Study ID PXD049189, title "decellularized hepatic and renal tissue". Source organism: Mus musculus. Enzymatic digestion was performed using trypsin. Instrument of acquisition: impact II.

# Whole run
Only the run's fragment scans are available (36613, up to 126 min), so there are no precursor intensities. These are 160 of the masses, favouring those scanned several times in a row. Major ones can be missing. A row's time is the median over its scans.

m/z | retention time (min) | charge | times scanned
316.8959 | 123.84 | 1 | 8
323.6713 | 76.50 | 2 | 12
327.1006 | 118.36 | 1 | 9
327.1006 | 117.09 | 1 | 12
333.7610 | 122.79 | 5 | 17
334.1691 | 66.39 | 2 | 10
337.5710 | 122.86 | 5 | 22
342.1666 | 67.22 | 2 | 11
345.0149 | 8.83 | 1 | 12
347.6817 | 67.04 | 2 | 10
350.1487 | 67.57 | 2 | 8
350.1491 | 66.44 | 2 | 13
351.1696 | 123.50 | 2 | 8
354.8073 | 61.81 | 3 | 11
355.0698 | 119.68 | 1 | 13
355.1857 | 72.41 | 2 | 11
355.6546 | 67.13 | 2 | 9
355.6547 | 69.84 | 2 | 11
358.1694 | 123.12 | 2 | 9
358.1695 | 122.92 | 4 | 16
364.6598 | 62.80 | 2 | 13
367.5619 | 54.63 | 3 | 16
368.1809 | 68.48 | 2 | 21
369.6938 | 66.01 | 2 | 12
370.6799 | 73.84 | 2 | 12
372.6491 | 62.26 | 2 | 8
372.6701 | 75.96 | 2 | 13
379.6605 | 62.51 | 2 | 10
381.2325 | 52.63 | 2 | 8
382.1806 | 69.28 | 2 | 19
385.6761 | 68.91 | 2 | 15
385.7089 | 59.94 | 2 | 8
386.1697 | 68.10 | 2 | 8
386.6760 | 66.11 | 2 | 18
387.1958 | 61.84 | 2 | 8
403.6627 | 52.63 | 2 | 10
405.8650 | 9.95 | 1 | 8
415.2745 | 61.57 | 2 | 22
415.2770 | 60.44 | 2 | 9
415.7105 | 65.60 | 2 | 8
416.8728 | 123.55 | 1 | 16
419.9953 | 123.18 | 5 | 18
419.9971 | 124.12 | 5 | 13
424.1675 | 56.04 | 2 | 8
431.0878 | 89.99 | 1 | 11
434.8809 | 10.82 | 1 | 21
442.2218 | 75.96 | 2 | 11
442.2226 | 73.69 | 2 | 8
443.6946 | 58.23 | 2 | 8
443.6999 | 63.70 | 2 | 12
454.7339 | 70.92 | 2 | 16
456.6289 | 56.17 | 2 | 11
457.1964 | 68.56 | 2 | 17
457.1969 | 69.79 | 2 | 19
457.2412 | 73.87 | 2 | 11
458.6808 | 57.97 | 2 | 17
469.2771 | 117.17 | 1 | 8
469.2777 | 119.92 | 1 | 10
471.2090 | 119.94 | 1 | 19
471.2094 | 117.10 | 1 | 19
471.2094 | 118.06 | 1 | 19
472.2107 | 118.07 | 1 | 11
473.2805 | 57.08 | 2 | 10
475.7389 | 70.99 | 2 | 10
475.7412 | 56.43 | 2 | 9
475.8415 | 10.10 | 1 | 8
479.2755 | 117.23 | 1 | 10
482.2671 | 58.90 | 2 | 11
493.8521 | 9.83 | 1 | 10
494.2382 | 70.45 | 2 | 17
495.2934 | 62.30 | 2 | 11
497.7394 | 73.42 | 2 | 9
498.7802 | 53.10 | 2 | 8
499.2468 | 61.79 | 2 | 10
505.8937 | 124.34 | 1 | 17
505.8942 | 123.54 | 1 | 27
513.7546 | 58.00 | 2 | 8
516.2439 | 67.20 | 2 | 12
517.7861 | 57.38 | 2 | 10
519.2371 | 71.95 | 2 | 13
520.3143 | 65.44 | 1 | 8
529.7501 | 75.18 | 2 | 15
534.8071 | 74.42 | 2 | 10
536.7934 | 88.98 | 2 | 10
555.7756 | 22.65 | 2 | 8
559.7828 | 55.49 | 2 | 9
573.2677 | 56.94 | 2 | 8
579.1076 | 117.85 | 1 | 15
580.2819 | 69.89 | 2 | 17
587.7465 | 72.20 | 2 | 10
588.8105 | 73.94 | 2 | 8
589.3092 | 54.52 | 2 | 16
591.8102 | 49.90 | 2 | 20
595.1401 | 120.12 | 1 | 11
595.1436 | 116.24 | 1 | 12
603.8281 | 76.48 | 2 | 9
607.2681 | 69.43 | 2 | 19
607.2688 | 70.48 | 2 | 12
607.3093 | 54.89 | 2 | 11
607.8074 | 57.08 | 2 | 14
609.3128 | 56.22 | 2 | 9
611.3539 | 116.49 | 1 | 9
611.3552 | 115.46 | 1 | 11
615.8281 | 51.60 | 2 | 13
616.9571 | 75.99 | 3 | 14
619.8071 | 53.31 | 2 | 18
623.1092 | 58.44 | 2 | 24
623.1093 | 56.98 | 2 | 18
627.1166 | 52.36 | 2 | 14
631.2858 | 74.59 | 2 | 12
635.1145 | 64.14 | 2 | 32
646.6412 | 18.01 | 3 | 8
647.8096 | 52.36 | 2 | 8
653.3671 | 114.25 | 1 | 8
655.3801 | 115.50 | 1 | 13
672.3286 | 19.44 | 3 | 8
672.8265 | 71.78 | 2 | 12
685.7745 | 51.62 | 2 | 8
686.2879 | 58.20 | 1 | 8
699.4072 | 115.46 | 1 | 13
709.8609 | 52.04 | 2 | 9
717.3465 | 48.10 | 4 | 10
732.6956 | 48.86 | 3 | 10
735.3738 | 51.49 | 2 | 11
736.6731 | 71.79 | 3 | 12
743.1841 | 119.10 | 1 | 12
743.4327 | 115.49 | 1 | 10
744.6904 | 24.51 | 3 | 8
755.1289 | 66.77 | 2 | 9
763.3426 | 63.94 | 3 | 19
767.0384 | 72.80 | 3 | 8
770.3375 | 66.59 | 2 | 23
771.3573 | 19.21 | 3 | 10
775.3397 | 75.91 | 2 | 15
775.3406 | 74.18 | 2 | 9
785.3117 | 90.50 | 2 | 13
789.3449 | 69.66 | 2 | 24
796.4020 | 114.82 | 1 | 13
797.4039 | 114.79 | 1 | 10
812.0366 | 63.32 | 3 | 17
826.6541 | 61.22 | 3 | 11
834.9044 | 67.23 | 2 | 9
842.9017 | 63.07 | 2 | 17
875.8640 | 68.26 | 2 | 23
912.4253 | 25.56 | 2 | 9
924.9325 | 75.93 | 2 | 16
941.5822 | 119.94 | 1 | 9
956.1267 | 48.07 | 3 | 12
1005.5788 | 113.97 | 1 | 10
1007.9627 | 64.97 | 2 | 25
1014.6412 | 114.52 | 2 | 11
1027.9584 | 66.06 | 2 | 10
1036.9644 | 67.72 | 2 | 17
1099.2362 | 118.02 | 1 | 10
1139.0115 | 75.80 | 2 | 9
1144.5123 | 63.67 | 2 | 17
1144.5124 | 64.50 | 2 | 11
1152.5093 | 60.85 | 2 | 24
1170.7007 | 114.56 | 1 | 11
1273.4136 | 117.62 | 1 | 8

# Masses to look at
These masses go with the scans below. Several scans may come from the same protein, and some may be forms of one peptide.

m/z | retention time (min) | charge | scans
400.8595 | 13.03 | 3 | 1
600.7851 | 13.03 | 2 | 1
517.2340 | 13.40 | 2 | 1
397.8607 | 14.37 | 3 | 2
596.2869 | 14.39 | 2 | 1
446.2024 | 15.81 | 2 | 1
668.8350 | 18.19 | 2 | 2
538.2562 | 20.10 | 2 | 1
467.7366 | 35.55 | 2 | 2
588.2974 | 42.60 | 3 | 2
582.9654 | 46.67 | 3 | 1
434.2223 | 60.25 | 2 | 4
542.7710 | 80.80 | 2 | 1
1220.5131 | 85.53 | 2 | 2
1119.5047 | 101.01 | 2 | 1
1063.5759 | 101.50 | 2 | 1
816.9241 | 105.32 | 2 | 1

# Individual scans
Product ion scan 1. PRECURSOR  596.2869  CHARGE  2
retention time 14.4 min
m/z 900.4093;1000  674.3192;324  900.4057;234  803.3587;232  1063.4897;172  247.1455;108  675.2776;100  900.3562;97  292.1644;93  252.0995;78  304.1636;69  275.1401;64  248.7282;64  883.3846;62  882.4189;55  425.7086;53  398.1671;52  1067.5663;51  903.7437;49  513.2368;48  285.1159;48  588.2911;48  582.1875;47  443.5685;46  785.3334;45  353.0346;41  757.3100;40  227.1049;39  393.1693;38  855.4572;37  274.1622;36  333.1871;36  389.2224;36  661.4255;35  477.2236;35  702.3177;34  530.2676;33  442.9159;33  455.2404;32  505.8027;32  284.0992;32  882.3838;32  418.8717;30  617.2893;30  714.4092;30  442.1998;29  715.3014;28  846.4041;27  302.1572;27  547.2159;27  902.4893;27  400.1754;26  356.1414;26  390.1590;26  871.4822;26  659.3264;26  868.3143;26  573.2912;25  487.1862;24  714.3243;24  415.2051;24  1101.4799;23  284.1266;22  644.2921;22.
Rank 1: KYPEGSPEER (99%)
Source protein: Protein-glutamine gamma-glutamyltransferase 2 (Tgm2, P21981)
What each peak is:
274.1622 → b2-H2O+
275.1401 → b2-NH3+
284.1266 → internal PEG
292.1644 → b2+
304.1636 → y2+
389.2224 → b3+
393.1693 → y7-H2O++
442.1998 → y8-NH3++
513.2368 → y4-NH3+
530.2676 → y4+
617.2893 → y5+
644.2921 → b6-H2O+
674.3192 → y6+
785.3334 → y7-H2O+
803.3587 → y7+
882.3838 → y8-H2O+
883.3846 → y8-NH3+
900.4057 → y8+
1063.4897 → y9+

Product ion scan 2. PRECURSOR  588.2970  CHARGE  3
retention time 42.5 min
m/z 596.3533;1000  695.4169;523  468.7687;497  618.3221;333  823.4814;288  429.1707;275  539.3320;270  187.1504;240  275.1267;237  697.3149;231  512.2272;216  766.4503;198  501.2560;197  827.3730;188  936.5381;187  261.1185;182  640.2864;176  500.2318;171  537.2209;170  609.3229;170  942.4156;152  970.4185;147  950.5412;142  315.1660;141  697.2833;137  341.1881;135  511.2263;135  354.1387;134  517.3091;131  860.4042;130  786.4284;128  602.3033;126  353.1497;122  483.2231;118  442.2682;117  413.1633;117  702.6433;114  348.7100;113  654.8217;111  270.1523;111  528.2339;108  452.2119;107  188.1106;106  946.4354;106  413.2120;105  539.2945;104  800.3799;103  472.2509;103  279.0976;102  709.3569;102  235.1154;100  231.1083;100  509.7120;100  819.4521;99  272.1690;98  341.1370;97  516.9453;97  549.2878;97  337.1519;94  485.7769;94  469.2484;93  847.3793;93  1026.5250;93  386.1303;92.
Rank 1: AGDQGVP(+15.99)GEP(+15.99)GAVGPLGPR (70%)
Source protein: Collagen alpha-2(V) chain (Col5a2, Q3U962), if the peptide is right
What each peak is:
272.1690 → y2+
354.1387 → b4-H2O+
413.1633 → internal P(+15.99)GEP(+15.99)
429.1707 → b5+
468.7687 → y10++
528.2339 → b6+
539.3320 → y5+
596.3533 → y6+
609.3229 → y13-H2O++
618.3221 → y13++
695.4169 → y7+
766.4503 → y8+
823.4814 → y9+
936.5381 → y10+

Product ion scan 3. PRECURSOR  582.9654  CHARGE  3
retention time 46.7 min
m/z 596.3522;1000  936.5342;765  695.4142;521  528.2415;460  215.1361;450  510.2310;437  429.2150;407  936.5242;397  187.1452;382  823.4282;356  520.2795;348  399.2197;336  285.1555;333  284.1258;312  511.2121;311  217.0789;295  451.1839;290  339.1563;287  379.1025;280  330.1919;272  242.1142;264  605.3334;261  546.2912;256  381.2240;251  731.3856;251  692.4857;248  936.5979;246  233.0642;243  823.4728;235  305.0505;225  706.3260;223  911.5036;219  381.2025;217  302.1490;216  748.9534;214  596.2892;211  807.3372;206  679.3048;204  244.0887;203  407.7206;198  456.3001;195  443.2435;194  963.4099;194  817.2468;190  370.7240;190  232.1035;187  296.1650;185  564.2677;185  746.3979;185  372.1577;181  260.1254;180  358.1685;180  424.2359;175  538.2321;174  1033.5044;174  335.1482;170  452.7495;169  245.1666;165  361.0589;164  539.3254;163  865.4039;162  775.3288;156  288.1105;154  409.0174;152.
Rank 1: AGDQGVPGEP(+15.99)GAVGPLGPR (40%)
Source protein: Collagen alpha-2(V) chain (Col5a2, Q3U962), if the peptide is right
What each peak is:
242.1142 → internal P(+15.99)GA
244.0887 → b3+
285.1555 → internal QGV
372.1577 → b4+
510.2310 → b6-H2O+
511.2121 → b6-NH3+
528.2415 → b6+
539.3254 → y5+
596.3522 → y6+
695.4142 → y7+
823.4728 → y9+
936.5242 → y10+
963.4099 → b11-H2O+

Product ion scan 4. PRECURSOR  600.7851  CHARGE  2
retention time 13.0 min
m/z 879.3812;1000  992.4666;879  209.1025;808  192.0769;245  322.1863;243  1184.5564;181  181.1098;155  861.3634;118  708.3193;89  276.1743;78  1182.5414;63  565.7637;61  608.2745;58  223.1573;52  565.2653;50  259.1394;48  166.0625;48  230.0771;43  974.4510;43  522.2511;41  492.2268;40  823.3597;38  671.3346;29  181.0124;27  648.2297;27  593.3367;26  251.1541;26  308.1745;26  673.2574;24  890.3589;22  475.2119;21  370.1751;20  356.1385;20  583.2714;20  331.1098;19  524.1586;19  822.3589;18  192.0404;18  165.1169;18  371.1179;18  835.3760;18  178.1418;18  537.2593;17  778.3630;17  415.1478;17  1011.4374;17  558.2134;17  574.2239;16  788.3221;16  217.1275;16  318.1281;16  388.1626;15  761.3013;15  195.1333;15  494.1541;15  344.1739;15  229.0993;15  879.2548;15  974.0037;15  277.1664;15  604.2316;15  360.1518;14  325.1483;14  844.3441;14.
Rank 1: AHIGNDTSETR (99%)
Source protein: Protein-glutamine gamma-glutamyltransferase 2 (Tgm2, P21981)
What each peak is:
181.1098 → a2+
209.1025 → b2+
230.0771 → internal ND
259.1394 → y2-NH3+
308.1745 → internal HIG
318.1281 → internal TSE
322.1863 → b3+
475.2119 → y4-NH3+
565.2653 → y10++
565.7637 → y10++ M+1
608.2745 → b6+
708.3193 → y6+
822.3589 → y7+
861.3634 → y8-H2O+
879.3812 → y8+
974.4510 → y9-H2O+
992.4666 → y9+

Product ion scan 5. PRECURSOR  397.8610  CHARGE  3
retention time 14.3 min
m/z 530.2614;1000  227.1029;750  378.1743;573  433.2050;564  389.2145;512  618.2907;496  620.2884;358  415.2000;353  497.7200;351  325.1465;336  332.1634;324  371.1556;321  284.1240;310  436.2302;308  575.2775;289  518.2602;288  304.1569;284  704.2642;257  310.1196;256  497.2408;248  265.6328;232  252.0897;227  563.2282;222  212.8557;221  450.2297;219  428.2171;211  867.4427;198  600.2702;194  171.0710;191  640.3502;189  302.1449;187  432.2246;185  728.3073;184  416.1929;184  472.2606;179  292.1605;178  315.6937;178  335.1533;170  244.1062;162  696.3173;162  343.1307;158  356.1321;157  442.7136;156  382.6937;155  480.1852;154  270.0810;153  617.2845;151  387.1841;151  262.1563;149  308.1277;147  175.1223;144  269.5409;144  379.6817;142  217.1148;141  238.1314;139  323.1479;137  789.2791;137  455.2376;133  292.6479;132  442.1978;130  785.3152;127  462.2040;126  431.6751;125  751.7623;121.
The same neutral mass as scan 1, at another charge and at about the same time. Recurring here: scan 1's b2+, b3+, y2+, y4+ and y5+.
Rank 1: KYPEGSPEER (99%)
Source protein: Protein-glutamine gamma-glutamyltransferase 2 (Tgm2, P21981)
What each peak is:
175.1223 → y1+
265.6328 → y4++
284.1240 → internal PEG
292.1605 → b2+
304.1569 → y2+
323.1479 → b6-NH3++
371.1556 → internal PEGS
389.2145 → b3+
415.2000 → y3-H2O+
433.2050 → y3+
442.1978 → y8-NH3++
518.2602 → b4+
530.2614 → y4+
575.2775 → b5+
600.2702 → y5-NH3+
617.2845 → y5+

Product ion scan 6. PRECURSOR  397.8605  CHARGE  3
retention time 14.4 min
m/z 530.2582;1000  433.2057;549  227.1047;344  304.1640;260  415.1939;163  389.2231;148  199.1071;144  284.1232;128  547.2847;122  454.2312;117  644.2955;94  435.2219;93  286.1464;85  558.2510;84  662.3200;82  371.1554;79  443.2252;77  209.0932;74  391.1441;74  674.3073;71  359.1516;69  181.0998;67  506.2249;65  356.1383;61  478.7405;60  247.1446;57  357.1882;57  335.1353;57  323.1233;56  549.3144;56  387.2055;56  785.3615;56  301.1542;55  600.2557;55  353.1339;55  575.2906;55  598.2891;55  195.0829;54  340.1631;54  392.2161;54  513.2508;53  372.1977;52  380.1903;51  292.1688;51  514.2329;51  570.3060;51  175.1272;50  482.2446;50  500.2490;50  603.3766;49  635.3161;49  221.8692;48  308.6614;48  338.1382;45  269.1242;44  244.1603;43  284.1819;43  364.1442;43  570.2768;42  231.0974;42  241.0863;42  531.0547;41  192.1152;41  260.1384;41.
Same neutral mass as scan 1, in a different charge state and at about the same time. Recurring here: that scan's b2+, b3+, y2+, y4+ and y6+.
Rank 1: KYPEGSPEER (99%)
Source protein: Protein-glutamine gamma-glutamyltransferase 2 (Tgm2, P21981)
What each peak is:
209.0932 → internal PE-H2O
227.1047 → internal PE
286.1464 → y2-H2O+
292.1688 → b2+
304.1640 → y2+
372.1977 → b3-NH3+
380.1903 → b7++
389.2231 → b3+
415.1939 → y3-H2O+
433.2057 → y3+
500.2490 → b4-H2O+
530.2582 → y4+
558.2510 → b5-NH3+
575.2906 → b5+
600.2557 → y5-NH3+
644.2955 → b6-H2O+
662.3200 → b6+
674.3073 → y6+
785.3615 → y7-H2O+

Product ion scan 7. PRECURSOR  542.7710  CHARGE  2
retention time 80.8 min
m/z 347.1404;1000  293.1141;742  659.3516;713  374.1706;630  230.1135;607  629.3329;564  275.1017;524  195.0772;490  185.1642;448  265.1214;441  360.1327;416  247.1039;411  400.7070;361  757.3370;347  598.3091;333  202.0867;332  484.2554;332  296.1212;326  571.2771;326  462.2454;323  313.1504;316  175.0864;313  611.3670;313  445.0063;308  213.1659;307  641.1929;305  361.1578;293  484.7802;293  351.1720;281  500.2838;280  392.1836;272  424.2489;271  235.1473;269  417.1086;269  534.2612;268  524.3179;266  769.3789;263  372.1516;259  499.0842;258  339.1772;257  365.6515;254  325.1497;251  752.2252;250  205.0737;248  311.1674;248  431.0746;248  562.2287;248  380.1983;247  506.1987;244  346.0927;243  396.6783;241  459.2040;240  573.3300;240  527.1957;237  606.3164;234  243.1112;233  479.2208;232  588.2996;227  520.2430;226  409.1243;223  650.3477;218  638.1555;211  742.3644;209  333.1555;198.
Rank 1: EYVLTQQGF (95%)
Source protein: Protein-glutamine gamma-glutamyltransferase 2 (Tgm2, P21981)
What each peak is:
265.1214 → a2+
275.1017 → b2-H2O+
293.1141 → b2+
333.1555 → y3-H2O+
351.1720 → y3+
374.1706 → b3-H2O+
392.1836 → b3+
479.2208 → y4+
534.2612 → precursor-NH3++
588.2996 → b5-H2O+
606.3164 → b5+

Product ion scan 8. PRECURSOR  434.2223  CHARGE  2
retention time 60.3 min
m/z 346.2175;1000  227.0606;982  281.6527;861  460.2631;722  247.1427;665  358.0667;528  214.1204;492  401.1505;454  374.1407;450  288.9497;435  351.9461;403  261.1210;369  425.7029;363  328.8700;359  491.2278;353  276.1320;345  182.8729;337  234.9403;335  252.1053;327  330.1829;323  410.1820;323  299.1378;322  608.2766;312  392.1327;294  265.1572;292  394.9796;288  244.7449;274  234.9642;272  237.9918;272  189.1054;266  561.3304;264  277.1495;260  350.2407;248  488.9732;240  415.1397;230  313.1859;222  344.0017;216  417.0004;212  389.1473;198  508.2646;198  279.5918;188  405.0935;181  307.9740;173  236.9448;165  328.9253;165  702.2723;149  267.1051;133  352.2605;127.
Rank 1: FVVNFQN (80%)
Source protein: Galectin-9 (Lgals9, O08573), if the peptide is right
What each peak is:
247.1427 → b2+
261.1210 → y2+
346.2175 → b3+
425.7029 → precursor-NH3++
460.2631 → b4+

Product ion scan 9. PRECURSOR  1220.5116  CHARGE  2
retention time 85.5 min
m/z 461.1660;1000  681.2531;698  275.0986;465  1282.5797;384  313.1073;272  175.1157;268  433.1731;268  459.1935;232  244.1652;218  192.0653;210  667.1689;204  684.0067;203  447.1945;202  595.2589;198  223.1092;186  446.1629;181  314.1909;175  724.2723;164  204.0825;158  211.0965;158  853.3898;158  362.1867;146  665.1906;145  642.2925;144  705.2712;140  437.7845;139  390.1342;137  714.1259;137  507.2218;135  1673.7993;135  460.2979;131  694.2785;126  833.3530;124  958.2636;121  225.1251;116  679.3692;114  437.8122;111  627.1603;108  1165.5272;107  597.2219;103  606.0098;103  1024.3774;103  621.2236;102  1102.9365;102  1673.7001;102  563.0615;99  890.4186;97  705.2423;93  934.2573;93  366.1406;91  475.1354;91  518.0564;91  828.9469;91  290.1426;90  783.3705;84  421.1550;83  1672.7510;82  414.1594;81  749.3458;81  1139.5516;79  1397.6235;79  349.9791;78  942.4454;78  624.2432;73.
Rank 1: (-17.03)-QYDAYGSAGFDPGTSSSGQGYWR (90%)
Source protein: DnaJ homolog subfamily A member 3, mitochondrial (Dnaja3, Q99M87)
What each peak is:
175.1157 → y1+
275.0986 → b2+
390.1342 → b3+
433.1731 → a4+
461.1660 → b4+
681.2531 → b6+
749.3458 → y6-NH3+
853.3898 → y7+
1282.5797 → y12+
1397.6235 → y13+
1672.7510 → y16+

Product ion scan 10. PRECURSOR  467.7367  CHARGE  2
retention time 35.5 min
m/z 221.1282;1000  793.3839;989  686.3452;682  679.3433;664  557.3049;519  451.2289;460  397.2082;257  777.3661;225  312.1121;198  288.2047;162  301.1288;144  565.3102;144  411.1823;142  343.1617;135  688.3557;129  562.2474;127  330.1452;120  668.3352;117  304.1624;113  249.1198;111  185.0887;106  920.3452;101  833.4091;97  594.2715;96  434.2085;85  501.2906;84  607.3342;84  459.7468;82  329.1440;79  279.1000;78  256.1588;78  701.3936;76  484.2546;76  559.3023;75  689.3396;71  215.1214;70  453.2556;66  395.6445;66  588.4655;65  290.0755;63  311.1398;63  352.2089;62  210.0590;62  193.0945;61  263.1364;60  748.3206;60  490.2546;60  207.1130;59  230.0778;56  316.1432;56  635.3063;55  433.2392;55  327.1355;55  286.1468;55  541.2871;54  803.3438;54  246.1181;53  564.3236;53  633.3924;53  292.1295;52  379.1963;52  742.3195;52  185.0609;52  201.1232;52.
Rank 1: TFEGPDIR (95%)
Source protein: Collagen alpha-1(XIV) chain (Col14a1, Q80X19)
What each peak is:
221.1282 → a2+
249.1198 → b2+
288.2047 → y2+
557.3049 → y5+
668.3352 → y6-H2O+
686.3452 → y6+
833.4091 → y7+

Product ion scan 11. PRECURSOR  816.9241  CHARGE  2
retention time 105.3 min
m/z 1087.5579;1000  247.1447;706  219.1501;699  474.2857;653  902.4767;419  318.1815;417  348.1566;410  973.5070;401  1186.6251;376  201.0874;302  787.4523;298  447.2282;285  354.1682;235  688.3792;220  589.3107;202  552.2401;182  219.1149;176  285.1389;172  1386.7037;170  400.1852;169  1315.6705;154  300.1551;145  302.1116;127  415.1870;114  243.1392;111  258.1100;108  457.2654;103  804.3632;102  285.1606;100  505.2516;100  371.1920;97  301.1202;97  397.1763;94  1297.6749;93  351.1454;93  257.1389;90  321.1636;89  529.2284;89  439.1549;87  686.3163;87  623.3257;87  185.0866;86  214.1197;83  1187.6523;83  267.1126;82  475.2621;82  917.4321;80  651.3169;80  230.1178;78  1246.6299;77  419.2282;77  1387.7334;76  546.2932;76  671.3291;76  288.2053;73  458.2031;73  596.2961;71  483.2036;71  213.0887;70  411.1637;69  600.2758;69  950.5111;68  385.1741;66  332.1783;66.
Rank 1: VFAEVNADVVDWIR (99%)
Source protein: Protein-glutamine gamma-glutamyltransferase 2 (Tgm2, P21981)
What each peak is:
201.0874 → internal AE
214.1197 → internal VN
219.1149 → internal FA
219.1501 → a2+
247.1447 → b2+
288.2053 → y2+
300.1551 → internal AEV
318.1815 → b3+
348.1566 → internal FAE
400.1852 → internal VNAD
419.2282 → a4+
447.2282 → b4+
474.2857 → y3+
546.2932 → b5+
589.3107 → y4+
688.3792 → y5+
787.4523 → y6+
902.4767 → y7+
973.5070 → y8+
1087.5579 → y9+
1186.6251 → y10+
1315.6705 → y11+
1386.7037 → y12+

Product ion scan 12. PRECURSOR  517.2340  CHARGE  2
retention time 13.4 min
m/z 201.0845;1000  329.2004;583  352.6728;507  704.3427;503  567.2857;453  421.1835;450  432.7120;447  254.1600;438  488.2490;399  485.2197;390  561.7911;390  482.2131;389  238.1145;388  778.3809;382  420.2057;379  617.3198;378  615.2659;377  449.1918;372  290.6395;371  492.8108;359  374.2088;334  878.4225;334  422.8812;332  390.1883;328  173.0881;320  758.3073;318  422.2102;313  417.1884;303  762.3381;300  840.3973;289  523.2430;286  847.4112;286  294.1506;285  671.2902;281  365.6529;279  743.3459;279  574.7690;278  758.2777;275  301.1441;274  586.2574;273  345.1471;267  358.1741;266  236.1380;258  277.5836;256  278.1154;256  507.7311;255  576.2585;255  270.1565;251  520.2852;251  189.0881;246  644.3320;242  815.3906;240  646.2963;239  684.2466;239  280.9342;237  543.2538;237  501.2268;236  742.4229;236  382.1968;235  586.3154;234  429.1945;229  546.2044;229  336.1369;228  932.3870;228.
Rank 1: AEEHFGSEK (98%)
Source protein: Spectrin beta chain, non-erythrocytic 1 (Sptbn1, Q62261)
What each peak is:
201.0845 → b2+
336.1369 → b6++
352.6728 → y6++
417.1884 → y7++
420.2057 → y4+
567.2857 → y5+
671.2902 → b6+
704.3427 → y6+
758.3073 → b7+

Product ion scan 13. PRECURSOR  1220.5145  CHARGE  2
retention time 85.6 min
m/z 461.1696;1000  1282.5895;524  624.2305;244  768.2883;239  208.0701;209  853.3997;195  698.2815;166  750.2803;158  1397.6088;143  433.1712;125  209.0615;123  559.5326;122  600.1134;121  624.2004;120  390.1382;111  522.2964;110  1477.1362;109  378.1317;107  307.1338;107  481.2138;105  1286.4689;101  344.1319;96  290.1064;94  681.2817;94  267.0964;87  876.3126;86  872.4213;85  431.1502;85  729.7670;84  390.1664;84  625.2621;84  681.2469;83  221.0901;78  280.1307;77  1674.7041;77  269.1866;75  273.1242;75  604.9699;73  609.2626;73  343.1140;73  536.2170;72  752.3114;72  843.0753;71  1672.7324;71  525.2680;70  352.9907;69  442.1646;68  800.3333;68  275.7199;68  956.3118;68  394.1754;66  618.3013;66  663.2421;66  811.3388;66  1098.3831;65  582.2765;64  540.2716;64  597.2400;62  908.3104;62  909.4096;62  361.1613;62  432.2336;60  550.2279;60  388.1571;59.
The same precursor as scan 9 and at about the same time. Recurring here: that scan's b4+, b6+, y7+, y12+, y13+ and y16+.
Rank 1: (-17.03)-QYDAYGSAGFDPGTSSSGQGYWR (90%)
Source protein: DnaJ homolog subfamily A member 3, mitochondrial (Dnaja3, Q99M87)
What each peak is:
433.1712 → a4+
461.1696 → b4+
624.2305 → b5+
663.2421 → b6-H2O+
681.2469 → b6+
750.2803 → b7-H2O+
768.2883 → b7+
853.3997 → y7+
1282.5895 → y12+
1397.6088 → y13+
1672.7324 → y16+

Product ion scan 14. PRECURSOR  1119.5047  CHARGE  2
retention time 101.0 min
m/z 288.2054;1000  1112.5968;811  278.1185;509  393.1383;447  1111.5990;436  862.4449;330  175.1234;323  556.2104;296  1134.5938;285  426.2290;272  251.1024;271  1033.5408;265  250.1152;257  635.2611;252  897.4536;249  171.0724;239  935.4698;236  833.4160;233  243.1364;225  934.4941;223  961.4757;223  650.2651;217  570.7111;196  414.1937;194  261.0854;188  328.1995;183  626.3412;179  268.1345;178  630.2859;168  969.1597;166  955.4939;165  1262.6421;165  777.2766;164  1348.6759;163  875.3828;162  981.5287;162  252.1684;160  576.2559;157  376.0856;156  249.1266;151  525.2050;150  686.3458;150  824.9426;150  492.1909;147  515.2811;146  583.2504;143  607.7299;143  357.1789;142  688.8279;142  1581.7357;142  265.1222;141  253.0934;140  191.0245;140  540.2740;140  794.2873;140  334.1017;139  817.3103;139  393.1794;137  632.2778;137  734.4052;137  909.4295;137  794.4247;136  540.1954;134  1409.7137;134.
Against scan 10, this peptide measures about 1303.54 Da heavier. Shared peaks include that scan's y2+, y6+ and y7+.
Rank 1: NYDYTGDFQTVTFEGPDIR (99%)
Source protein: Collagen alpha-1(XIV) chain (Col14a1, Q80X19)
What each peak is:
175.1234 → y1+
250.1152 → a2+
261.0854 → b2-NH3+
278.1185 → b2+
288.2054 → y2+
393.1383 → b3+
540.2740 → y5-NH3+
556.2104 → b4+
686.3458 → y6+
833.4160 → y7+
1033.5408 → y9+
1134.5938 → y10+
1262.6421 → y11+
1409.7137 → y12+
1581.7357 → y14+

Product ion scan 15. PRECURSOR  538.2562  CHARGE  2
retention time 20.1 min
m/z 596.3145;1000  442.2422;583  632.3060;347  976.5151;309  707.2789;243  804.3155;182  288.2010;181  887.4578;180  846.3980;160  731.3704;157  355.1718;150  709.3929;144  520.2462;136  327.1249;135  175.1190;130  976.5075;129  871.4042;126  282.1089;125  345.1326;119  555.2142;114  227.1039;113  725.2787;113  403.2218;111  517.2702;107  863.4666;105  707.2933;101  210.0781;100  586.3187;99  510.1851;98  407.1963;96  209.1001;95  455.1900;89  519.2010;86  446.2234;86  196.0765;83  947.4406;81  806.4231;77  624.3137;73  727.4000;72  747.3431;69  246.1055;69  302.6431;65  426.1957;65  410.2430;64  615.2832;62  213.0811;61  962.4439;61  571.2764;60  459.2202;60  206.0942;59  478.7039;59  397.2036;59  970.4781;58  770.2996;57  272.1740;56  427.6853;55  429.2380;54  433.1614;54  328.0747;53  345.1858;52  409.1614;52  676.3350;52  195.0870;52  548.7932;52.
Rank 1: QTDVDNDLR (99%)
Source protein: Fibrinogen gamma chain (Fgg, Q8VCM7)
What each peak is:
175.1190 → y1+
288.2010 → y2+
327.1249 → b3-H2O+
426.1957 → b4-H2O+
517.2702 → y4+
615.2832 → y5-NH3+
632.3060 → y5+
731.3704 → y6+
770.2996 → b7-H2O+
846.3980 → y7+
947.4406 → y8+

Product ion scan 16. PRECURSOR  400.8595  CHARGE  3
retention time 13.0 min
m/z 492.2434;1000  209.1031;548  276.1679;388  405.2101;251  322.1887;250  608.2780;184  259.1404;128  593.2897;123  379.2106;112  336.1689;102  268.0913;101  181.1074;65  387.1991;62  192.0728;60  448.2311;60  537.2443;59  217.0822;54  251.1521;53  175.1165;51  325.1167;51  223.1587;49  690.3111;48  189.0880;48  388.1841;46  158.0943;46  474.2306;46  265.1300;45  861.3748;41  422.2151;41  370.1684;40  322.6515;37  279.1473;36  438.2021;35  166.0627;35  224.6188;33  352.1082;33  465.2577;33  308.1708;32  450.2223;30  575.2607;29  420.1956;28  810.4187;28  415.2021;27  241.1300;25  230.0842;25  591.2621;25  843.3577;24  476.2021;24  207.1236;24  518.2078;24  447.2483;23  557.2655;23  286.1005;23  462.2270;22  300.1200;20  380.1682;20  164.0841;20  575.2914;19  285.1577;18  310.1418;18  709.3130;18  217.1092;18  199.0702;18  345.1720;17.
The same neutral mass as scan 4, at another charge and at about the same time. Recurring here: that scan's b2+, b3+ and b6+.
Rank 1: AHIGNDTSETR (99%)
Source protein: Protein-glutamine gamma-glutamyltransferase 2 (Tgm2, P21981)
What each peak is:
158.0943 → y1-NH3+
175.1165 → y1+
181.1074 → a2+
189.0880 → internal TS
199.0702 → internal DT-H2O
209.1031 → b2+
217.0822 → internal DT
251.1521 → internal HI
259.1404 → y2-NH3+
276.1679 → y2+
285.1577 → internal IGN
308.1708 → internal HIG
322.1887 → b3+
379.2106 → b4+
387.1991 → y3-H2O+
388.1841 → y3-NH3+
405.2101 → y3+
422.2151 → internal HIGN
474.2306 → y4-H2O+
492.2434 → y4+
591.2621 → b6-NH3+
593.2897 → y5+
608.2780 → b6+
690.3111 → y6-H2O+
861.3748 → y8-H2O+

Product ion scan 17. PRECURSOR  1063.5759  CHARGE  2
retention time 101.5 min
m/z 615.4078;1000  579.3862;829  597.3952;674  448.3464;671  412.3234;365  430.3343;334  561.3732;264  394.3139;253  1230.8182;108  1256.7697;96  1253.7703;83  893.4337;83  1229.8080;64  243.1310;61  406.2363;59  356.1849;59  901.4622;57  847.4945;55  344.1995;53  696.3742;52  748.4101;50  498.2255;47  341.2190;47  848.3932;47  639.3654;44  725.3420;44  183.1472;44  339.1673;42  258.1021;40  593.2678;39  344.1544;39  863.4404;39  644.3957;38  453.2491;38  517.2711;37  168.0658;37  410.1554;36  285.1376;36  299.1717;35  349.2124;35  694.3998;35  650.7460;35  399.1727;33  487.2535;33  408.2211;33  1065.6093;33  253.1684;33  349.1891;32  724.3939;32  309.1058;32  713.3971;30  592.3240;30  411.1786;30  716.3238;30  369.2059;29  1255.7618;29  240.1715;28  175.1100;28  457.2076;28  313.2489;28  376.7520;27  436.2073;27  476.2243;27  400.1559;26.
Rank 1: QGGIRELFRPRIEGSTPGR (30%); or TGPIQGGLQEGLQVTLQGTTK (30%)
The evidence is split between these peptides.
What each peak is (best match):
339.1673 → b4-NH3+
517.2711 → y5+

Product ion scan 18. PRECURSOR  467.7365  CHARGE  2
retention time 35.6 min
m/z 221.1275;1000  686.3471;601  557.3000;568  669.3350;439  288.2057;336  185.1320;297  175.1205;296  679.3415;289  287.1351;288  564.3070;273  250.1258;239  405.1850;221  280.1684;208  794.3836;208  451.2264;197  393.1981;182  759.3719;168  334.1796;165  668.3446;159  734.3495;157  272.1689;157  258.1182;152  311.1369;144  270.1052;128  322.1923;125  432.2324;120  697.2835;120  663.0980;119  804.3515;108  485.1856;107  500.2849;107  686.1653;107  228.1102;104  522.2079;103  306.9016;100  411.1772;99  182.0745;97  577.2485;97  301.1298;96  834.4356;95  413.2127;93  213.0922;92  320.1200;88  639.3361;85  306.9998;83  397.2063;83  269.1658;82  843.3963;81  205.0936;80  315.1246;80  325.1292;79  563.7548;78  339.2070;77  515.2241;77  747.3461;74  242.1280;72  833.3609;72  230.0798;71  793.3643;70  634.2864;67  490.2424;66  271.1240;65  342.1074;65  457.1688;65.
The same precursor as scan 10 and at about the same time. Recurring here: that scan's y2+, y5+ and y6+.
Rank 1: TFEGPDIR (99%)
Source protein: Collagen alpha-1(XIV) chain (Col14a1, Q80X19)
What each peak is:
175.1205 → y1+
221.1275 → a2+
242.1280 → y4-NH3++
288.2057 → y2+
500.2849 → y4+
557.3000 → y5+
668.3446 → y6-H2O+
686.3471 → y6+

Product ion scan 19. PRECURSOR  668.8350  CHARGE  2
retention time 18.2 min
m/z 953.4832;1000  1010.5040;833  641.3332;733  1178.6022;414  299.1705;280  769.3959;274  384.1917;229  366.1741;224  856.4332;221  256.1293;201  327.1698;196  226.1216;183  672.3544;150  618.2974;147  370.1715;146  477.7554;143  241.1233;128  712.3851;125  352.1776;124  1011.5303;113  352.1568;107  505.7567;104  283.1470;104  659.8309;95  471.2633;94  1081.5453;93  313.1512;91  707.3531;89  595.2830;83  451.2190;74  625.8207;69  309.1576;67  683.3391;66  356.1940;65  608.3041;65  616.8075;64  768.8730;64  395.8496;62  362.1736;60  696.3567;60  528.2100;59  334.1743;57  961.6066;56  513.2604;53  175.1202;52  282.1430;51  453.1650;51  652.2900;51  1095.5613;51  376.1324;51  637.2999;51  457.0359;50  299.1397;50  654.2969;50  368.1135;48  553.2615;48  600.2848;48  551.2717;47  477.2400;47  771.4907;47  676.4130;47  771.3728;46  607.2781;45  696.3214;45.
Rank 1: GTPGPVGAPGDAGQR (45%)
Source protein: Collagen alpha-2(V) chain (Col5a2, Q3U962), if the peptide is right
What each peak is:
175.1202 → y1+
256.1293 → b3+
313.1512 → b4+
659.8309 → precursor-H2O++
771.3728 → y8+
1081.5453 → y12+
1178.6022 → y13+

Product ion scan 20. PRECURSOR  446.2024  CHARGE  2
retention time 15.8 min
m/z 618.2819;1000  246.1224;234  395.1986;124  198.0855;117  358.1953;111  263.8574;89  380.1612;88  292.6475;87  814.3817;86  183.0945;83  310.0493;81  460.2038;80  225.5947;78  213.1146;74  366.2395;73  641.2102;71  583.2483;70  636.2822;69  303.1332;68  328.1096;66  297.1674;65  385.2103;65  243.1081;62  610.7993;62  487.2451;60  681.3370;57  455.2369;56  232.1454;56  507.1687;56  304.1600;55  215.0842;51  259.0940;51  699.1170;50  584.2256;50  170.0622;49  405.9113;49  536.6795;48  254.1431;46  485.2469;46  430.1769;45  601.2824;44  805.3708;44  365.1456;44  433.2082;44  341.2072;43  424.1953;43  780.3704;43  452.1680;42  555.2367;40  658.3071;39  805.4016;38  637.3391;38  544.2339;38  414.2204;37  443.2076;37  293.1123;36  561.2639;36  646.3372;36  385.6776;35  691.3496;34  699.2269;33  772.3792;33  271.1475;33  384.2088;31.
Rank 1: SWGQEER (95%)
Source protein: Galectin-9 (Lgals9, O08573)
What each peak is:
246.1224 → a2+
304.1600 → y2+
433.2082 → y3+
544.2339 → y4-NH3+
561.2639 → y4+
618.2819 → y5+

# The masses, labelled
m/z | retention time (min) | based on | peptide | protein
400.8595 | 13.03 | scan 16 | AHIGNDTSETR | Tgm2
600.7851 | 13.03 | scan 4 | AHIGNDTSETR | Tgm2
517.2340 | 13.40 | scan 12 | AEEHFGSEK | Sptbn1
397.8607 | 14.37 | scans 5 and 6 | KYPEGSPEER | Tgm2
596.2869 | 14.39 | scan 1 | KYPEGSPEER | Tgm2
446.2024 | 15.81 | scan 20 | SWGQEER | Lgals9
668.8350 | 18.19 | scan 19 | GTPGPVGAPGDAGQR (only a guess) | Col5a2, if the peptide is right
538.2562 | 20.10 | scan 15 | QTDVDNDLR | Fgg
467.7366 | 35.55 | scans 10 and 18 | TFEGPDIR | Col14a1
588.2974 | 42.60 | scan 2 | AGDQGVP(+15.99)GEP(+15.99)GAVGPLGPR (uncertain) | Col5a2, if the peptide is right
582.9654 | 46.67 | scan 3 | AGDQGVPGEP(+15.99)GAVGPLGPR (only a guess) | Col5a2, if the peptide is right
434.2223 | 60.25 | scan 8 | FVVNFQN (uncertain) | Lgals9, if the peptide is right
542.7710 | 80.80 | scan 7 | EYVLTQQGF | Tgm2
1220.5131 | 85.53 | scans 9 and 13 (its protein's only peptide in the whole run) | (-17.03)-QYDAYGSAGFDPGTSSSGQGYWR | Dnaja3 (rests on one peptide)
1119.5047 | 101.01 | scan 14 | NYDYTGDFQTVTFEGPDIR | Col14a1
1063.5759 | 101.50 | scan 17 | QGGIRELFRPRIEGSTPGR (only a guess) | -
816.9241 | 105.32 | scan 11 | VFAEVNADVVDWIR | Tgm2

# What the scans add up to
- Scans 1, 4, 5, 6, 7, 11 and 16: 4 peptides of Protein-glutamine gamma-glutamyltransferase 2 (Tgm2, P21981). These scans cover residues 158-166, 393-406, 444-453 and 493-503 of its 686 residues.
- Scans 10, 14 and 18: 2 peptides of Collagen alpha-1(XIV) chain (Col14a1, Q80X19). These scans cover residues 1333-1351 of its 1797 residues.